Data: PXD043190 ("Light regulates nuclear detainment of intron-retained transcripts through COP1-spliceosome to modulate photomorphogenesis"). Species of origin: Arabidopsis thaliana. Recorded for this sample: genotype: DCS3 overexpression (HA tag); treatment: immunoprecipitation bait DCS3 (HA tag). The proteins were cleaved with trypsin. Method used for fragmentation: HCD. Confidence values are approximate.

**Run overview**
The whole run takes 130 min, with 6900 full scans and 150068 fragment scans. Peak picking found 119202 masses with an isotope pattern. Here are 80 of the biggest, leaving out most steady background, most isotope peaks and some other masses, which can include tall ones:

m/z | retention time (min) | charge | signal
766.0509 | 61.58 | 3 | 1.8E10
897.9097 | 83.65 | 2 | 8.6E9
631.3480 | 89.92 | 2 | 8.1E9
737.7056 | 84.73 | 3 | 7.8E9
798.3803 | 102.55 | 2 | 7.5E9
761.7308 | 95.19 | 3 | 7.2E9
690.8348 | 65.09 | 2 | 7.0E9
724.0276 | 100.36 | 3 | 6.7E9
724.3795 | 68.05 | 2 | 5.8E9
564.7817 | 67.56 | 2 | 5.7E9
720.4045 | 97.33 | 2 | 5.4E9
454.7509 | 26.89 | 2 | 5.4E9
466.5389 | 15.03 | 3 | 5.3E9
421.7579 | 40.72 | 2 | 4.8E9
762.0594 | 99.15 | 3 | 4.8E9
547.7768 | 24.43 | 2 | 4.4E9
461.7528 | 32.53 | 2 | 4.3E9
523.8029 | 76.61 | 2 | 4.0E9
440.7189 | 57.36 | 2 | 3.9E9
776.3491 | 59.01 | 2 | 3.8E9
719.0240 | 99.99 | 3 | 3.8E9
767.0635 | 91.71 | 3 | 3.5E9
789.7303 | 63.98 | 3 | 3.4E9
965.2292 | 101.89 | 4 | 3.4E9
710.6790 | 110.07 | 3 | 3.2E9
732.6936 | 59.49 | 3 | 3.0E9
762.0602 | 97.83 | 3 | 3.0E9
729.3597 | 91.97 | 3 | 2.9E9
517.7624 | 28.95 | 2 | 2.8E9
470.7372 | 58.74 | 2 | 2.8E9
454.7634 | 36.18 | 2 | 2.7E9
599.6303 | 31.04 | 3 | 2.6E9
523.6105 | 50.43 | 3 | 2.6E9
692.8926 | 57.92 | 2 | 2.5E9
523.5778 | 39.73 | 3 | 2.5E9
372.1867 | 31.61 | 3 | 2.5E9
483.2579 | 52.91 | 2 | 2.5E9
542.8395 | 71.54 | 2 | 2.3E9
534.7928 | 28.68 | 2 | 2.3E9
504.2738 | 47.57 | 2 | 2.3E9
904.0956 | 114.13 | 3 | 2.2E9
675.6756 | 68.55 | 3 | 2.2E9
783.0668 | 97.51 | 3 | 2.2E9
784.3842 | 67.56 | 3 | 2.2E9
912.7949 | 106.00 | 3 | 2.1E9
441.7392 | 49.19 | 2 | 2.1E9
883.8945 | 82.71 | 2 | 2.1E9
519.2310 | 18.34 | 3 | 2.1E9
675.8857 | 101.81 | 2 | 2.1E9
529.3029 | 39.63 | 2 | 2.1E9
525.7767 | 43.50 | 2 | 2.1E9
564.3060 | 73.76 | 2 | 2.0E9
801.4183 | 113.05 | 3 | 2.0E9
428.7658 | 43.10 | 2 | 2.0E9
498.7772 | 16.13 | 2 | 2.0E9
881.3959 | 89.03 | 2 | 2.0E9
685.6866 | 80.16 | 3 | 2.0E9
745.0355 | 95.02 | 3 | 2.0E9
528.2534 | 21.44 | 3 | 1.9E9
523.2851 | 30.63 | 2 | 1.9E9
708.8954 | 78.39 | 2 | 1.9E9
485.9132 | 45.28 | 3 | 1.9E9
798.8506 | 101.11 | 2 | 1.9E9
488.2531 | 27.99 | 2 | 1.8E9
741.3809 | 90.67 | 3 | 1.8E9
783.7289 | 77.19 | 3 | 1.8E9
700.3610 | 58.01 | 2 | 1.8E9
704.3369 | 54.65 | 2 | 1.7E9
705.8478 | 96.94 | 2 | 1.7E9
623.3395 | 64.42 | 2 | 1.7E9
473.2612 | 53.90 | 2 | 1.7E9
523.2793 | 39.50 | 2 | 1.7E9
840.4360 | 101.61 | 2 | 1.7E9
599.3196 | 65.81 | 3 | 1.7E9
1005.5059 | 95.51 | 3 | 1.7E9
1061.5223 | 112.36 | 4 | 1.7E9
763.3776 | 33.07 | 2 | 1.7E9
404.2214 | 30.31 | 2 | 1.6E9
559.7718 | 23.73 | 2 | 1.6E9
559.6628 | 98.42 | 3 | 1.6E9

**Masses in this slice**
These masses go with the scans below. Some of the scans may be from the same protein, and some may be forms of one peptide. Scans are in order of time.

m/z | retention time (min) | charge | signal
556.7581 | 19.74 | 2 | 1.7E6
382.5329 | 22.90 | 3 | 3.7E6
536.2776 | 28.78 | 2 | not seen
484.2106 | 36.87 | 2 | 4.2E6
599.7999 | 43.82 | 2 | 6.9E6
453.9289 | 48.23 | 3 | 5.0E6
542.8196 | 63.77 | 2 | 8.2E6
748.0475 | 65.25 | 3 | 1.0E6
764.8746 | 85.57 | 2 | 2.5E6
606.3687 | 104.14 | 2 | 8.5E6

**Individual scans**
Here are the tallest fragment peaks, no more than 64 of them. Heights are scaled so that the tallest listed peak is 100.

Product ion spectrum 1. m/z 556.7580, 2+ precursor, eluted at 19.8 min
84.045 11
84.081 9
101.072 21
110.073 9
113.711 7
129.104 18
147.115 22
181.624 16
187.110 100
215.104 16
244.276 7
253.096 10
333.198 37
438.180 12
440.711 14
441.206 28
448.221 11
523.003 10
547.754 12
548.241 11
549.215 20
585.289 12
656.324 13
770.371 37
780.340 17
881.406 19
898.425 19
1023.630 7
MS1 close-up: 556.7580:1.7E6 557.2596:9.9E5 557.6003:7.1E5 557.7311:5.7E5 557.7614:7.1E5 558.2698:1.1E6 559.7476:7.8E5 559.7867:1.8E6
Ranked matches:
  DVQNAHDWK: high, 99%
Protein: Photosystem I chlorophyll a/b-binding protein 5, chloroplastic (LHCA5, Q9C639)
Peak assignments: 84.045 -> Imm-Q-NH3, 84.081 -> Imm-K-NH3, 101.072 -> Imm-Q, 110.073 -> Imm-H, 129.104 -> y1-H2O, 147.115 -> y1, 187.110 -> a2, 215.104 -> b2, 253.096 -> int. HD, 333.198 -> y2, 438.180 -> int. NAHD, 440.711 -> y7-H2O²⁺, 441.206 -> y7-NH3²⁺, 448.221 -> y3, 547.754 -> precursor-H2O²⁺, 548.241 -> precursor-NH3²⁺, 585.289 -> y4, 656.324 -> y5, 770.371 -> y6, 780.340 -> b7, 881.406 -> y7-NH3, 898.425 -> y7

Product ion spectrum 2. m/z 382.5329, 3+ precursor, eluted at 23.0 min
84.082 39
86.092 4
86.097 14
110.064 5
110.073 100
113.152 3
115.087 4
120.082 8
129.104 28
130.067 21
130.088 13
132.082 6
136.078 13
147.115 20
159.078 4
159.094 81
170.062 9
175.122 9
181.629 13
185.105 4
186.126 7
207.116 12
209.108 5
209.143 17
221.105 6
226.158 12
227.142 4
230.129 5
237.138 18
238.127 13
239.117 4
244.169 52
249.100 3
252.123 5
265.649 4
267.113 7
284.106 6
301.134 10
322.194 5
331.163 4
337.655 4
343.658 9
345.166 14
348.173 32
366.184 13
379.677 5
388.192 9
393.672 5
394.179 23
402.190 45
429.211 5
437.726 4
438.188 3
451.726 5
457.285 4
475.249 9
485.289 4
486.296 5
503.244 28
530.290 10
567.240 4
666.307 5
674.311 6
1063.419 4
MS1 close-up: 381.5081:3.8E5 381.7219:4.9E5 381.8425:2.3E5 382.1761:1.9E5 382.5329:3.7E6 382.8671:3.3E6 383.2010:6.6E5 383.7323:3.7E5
Ranked matches:
  HVEHWNVPK: high, 99%
Protein: At2g46100 (At2g46100, Q6ID84)
Peak assignments: 84.082 -> Imm-K-NH3, 110.073 -> Imm-H, 129.104 -> y1-H2O, 130.088 -> y1-NH3, 147.115 -> y1, 159.094 -> Imm-W, 209.143 -> a2, 226.158 -> y2-H2O, 227.142 -> y2-NH3, 237.138 -> b2, 239.117 -> int. EH-CO, 244.169 -> y2, 249.100 -> int. EH-H2O, 252.123 -> b4²⁺, 267.113 -> int. EH, 301.134 -> int. WN, 345.166 -> b5²⁺, 348.173 -> b3-H2O, 366.184 -> b3, 393.672 -> b6-NH3²⁺, 402.190 -> b6²⁺, 451.726 -> b7²⁺, 457.285 -> y4, 475.249 -> a4, 503.244 -> b4, 567.240 -> int. EHWN

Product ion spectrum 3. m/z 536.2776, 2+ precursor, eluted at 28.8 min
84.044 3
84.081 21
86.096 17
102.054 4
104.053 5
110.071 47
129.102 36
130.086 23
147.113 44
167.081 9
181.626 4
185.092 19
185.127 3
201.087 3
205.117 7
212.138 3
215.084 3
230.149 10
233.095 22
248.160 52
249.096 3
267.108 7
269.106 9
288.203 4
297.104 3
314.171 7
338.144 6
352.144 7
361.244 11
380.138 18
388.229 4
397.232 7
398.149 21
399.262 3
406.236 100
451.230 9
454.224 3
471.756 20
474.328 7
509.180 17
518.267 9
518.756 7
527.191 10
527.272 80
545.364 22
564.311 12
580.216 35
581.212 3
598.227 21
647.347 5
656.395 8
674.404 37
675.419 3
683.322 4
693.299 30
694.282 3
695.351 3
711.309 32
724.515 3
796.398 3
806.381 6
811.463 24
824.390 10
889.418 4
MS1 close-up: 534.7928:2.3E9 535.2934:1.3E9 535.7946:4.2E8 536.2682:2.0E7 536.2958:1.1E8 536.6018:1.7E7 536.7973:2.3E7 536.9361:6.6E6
Ranked matches:
  EMHEALLTK: high, 99%
Protein: Protein PLASTID TRANSCRIPTIONALLY ACTIVE 12, chloroplastic (PTAC12, F4IHY7)
Peak assignments: 84.044 -> Imm-E-H2O, 84.081 -> Imm-K-NH3, 86.096 -> Imm-L/I, 102.054 -> a1, 104.053 -> Imm-M, 110.071 -> Imm-H, 129.102 -> y1-H2O, 130.086 -> y1-NH3, 147.113 -> y1, 185.127 -> int. AL, 201.087 -> int. EA, 230.149 -> y2-H2O, 233.095 -> a2, 248.160 -> y2, 249.096 -> int. HE-H2O, 267.108 -> int. HE, 269.106 -> int. MH, 314.171 -> int. EAL, 338.144 -> int. HEA, 361.244 -> y3, 380.138 -> b3-H2O, 397.232 -> y7-H2O²⁺, 398.149 -> b3, 399.262 -> int. ALLT, 406.236 -> y7²⁺, 451.230 -> int. HEAL, 454.224 -> b8-H2O²⁺, 471.756 -> y8²⁺, 474.328 -> y4, 509.180 -> b4-H2O, 527.191 -> b4, 527.272 -> precursor-H2O²⁺, 545.364 -> y5, 580.216 -> b5-H2O, 598.227 -> b5, 656.395 -> y6-H2O, 674.404 -> y6, 693.299 -> b6-H2O, 711.309 -> b6, 796.398 -> a7, 806.381 -> b7-H2O, 811.463 -> y7, 824.390 -> b7

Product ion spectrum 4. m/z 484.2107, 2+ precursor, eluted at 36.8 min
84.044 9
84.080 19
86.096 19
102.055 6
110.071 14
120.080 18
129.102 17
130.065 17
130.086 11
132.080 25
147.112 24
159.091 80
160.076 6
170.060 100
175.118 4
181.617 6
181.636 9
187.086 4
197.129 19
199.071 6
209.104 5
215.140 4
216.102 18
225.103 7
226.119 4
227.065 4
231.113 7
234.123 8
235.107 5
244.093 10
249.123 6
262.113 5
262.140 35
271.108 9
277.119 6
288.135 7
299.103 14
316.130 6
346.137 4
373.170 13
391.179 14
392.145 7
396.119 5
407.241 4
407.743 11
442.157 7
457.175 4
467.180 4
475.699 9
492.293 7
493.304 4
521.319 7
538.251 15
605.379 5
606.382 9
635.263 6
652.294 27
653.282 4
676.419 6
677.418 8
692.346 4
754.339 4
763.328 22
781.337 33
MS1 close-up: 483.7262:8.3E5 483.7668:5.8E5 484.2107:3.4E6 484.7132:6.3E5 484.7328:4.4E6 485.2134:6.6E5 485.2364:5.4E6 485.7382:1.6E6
Ranked matches:
  WENFEDK: high, 99%
Protein: At2g46100 (At2g46100, Q6ID84)
Peak assignments: 84.044 -> Imm-E-H2O, 84.080 -> Imm-K-NH3, 102.055 -> Imm-E, 120.080 -> Imm-F, 129.102 -> y1-H2O, 130.086 -> y1-NH3, 147.112 -> y1, 159.091 -> Imm-W, 262.140 -> y2, 288.135 -> a2, 316.130 -> b2, 373.170 -> y3-H2O, 391.179 -> y3, 392.145 -> int. FED, 475.699 -> precursor-NH3²⁺, 538.251 -> y4, 635.263 -> y5-NH3, 652.294 -> y5, 763.328 -> y6-H2O, 781.337 -> y6

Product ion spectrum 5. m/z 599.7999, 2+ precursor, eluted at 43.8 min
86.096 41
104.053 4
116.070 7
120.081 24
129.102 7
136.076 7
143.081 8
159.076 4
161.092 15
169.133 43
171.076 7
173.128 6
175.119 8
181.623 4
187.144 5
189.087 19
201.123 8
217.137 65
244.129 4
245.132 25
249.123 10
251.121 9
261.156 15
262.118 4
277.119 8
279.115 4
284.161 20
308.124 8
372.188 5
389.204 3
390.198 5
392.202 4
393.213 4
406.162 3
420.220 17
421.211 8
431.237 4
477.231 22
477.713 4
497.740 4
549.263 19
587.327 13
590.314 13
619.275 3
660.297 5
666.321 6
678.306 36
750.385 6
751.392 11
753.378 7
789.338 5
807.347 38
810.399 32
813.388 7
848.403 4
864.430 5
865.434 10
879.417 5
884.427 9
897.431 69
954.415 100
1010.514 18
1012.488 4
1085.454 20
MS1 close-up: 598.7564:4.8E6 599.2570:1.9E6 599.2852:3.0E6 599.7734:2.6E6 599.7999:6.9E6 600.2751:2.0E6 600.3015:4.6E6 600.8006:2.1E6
Ranked matches:
  STISGYISENK: high, 99%
Protein: AT4g02370 protein (At4g02370, O81296)
Peak assignments: 86.096 -> Imm-L/I, 129.102 -> y1-H2O, 136.076 -> Imm-Y, 161.092 -> a2, 171.076 -> b2-H2O, 189.087 -> b2, 244.129 -> y2-NH3, 261.156 -> y2, 284.161 -> b3-H2O, 308.124 -> int. SGY, 372.188 -> y3-H2O, 389.204 -> b4, 390.198 -> y3, 421.211 -> int. ISGY, 477.231 -> y4, 590.314 -> y5, 753.378 -> y6, 810.399 -> y7, 879.417 -> y8-H2O, 897.431 -> y8, 1010.514 -> y9
Probable co-eluting peptide: IMFEEEGTSR/2 at m/z 599.77, with 175.119 -> y1, 245.132 -> b2, 392.202 -> b3, 420.220 -> y4, 549.263 -> y5, 678.306 -> y6, 807.347 -> y7, 954.415 -> y8, 1085.454 -> y9

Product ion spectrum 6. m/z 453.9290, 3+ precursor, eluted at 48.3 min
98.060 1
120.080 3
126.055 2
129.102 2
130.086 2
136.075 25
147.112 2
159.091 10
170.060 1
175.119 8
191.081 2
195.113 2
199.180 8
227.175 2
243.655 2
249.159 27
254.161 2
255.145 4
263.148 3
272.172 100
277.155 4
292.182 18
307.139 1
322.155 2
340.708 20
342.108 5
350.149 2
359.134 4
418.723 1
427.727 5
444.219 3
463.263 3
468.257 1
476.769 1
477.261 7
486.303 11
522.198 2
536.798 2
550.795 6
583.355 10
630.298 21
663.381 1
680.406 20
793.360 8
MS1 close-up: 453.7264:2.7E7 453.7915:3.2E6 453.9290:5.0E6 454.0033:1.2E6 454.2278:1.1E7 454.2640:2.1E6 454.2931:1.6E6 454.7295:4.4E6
Ranked matches:
  RRPDVETVFLK: fairly high, 90%
Protein: Protein PLASTID TRANSCRIPTIONALLY ACTIVE 12, chloroplastic (PTAC12, F4IHY7)
Peak assignments: 120.080 -> Imm-F, 129.102 -> y1-H2O, 130.086 -> y1-NH3, 147.112 -> y1, 263.148 -> b4²⁺, 418.723 -> b7-H2O²⁺, 427.727 -> b7²⁺, 468.257 -> b8-H2O²⁺, 477.261 -> b8²⁺, 550.795 -> b9²⁺

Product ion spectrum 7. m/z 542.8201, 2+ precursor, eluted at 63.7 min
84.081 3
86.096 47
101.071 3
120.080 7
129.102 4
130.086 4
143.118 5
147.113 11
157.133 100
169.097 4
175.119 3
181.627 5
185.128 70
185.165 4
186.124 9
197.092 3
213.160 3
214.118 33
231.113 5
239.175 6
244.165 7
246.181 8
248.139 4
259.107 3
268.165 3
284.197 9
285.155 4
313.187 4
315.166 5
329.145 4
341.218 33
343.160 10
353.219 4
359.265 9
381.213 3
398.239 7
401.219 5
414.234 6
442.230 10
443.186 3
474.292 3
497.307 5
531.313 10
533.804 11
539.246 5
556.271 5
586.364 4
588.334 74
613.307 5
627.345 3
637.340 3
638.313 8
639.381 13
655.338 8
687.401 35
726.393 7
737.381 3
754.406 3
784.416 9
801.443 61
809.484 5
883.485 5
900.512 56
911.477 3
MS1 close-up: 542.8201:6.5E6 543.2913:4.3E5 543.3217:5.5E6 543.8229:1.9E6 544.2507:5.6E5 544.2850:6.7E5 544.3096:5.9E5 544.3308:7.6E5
Ranked matches:
  AIVNVGGDLVK: high, 99%
Protein: transaldolase (At1g12230, F4IC59)
Peak assignments: 84.081 -> Imm-K-NH3, 86.096 -> Imm-L/I, 129.102 -> y1-H2O, 130.086 -> y1-NH3, 147.113 -> y1, 157.133 -> a2, 185.128 -> b2, 185.165 -> int. IV-CO, 186.124 -> int. VN-CO, 213.160 -> int. IV, 214.118 -> int. VN, 246.181 -> y2, 284.197 -> b3, 313.187 -> int. VNV, 329.145 -> int. VGGD, 343.160 -> int. GGDL, 359.265 -> y3, 381.213 -> b4-NH3, 398.239 -> b4, 474.292 -> y4, 497.307 -> b5, 531.313 -> y5, 588.334 -> y6, 687.401 -> y7, 784.416 -> y8-NH3, 801.443 -> y8, 883.485 -> y9-NH3, 900.512 -> y9

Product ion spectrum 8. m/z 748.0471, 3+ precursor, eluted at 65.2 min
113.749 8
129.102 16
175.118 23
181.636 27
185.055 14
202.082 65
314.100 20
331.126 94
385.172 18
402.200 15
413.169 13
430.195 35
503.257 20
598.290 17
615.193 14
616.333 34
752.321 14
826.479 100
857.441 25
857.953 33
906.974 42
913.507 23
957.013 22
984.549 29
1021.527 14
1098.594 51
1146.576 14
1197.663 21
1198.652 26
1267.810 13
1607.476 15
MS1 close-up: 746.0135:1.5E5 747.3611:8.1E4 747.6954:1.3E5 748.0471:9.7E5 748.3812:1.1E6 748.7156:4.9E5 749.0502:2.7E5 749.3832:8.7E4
Ranked matches:
  SNEVVTDGDKVNASPLLVNDR: high, 99%
Protein: Phosphatidate cytidylyltransferase 1 (CDS1, O04928)
Peak assignments: 175.118 -> y1, 185.055 -> b2-NH3, 202.082 -> b2, 314.100 -> b3-NH3, 331.126 -> b3, 402.200 -> a4, 413.169 -> b4-NH3, 430.195 -> b4, 503.257 -> y4, 616.333 -> y5, 826.479 -> y7, 857.441 -> y16²⁺, 906.974 -> y17²⁺, 913.507 -> y8, 984.549 -> y9, 1098.594 -> y10, 1197.663 -> y11

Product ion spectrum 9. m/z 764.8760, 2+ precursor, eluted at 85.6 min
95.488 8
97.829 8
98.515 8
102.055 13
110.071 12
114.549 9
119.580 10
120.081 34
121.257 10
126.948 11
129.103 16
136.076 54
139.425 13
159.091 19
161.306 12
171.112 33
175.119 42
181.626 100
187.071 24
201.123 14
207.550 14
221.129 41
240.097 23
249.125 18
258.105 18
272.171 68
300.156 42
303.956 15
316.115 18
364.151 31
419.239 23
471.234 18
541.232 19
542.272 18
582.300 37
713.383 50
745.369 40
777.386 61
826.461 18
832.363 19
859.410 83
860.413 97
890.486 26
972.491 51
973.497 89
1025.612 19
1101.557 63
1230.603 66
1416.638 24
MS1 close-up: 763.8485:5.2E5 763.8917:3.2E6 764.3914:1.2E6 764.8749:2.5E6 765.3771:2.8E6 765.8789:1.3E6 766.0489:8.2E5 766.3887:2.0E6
Ranked matches:
  LGEEQINYYFPR: high, 99%
Protein: DNAJ heat shock N-terminal domain-containing protein (At1g21080, F4HWD5)
Peak assignments: 102.055 -> Imm-E, 120.081 -> Imm-F, 136.076 -> Imm-Y, 171.112 -> b2, 175.119 -> y1, 272.171 -> y2, 300.156 -> b3, 316.115 -> int. GEE, 419.239 -> y3, 542.272 -> y8-NH3²⁺, 582.300 -> y4, 745.369 -> y5, 859.410 -> y6, 972.491 -> y7

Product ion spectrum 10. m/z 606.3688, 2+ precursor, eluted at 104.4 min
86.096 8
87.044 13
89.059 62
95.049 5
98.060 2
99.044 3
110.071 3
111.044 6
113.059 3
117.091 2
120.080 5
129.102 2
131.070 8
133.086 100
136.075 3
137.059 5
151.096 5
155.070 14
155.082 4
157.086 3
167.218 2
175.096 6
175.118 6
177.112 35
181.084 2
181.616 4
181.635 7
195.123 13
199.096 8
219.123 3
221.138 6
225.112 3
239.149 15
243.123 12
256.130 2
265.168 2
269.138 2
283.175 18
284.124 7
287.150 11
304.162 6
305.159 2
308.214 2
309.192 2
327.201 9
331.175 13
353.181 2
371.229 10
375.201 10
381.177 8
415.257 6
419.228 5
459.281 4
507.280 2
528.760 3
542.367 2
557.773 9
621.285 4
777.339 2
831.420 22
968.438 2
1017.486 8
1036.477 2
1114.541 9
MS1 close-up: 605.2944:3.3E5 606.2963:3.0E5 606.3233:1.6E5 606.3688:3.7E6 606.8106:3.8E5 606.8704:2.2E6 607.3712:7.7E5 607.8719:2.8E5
Ranked matches: not identified

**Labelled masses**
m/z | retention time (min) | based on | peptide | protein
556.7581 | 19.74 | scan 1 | DVQNAHDWK | LHCA5
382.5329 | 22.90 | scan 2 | HVEHWNVPK | At2g46100 (Q6ID84)
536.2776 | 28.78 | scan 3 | EMHEALLTK | PTAC12
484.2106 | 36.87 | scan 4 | WENFEDK | At2g46100 (Q6ID84)
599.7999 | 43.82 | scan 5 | STISGYISENK | AT4g02370 protein (O81296)
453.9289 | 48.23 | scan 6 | RRPDVETVFLK | PTAC12
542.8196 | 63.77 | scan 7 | AIVNVGGDLVK | transaldolase (F4IC59)
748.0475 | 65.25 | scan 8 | SNEVVTDGDKVNASPLLVNDR | CDS1
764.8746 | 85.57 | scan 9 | LGEEQINYYFPR | DNAJ heat shock N-terminal domain-containing protein (F4HWD5)
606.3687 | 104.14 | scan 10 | not assigned | -

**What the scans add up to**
- Scans 2 and 4: 2 peptides of At2g46100 (At2g46100, Q6ID84). These scans cover residues 168-174 and 213-221 of its 240 residues.
- Scans 3 and 6: 2 peptides of Protein PLASTID TRANSCRIPTIONALLY ACTIVE 12, chloroplastic (PTAC12, F4IHY7). These scans cover residues 249-259 and 428-436 of its 527 residues.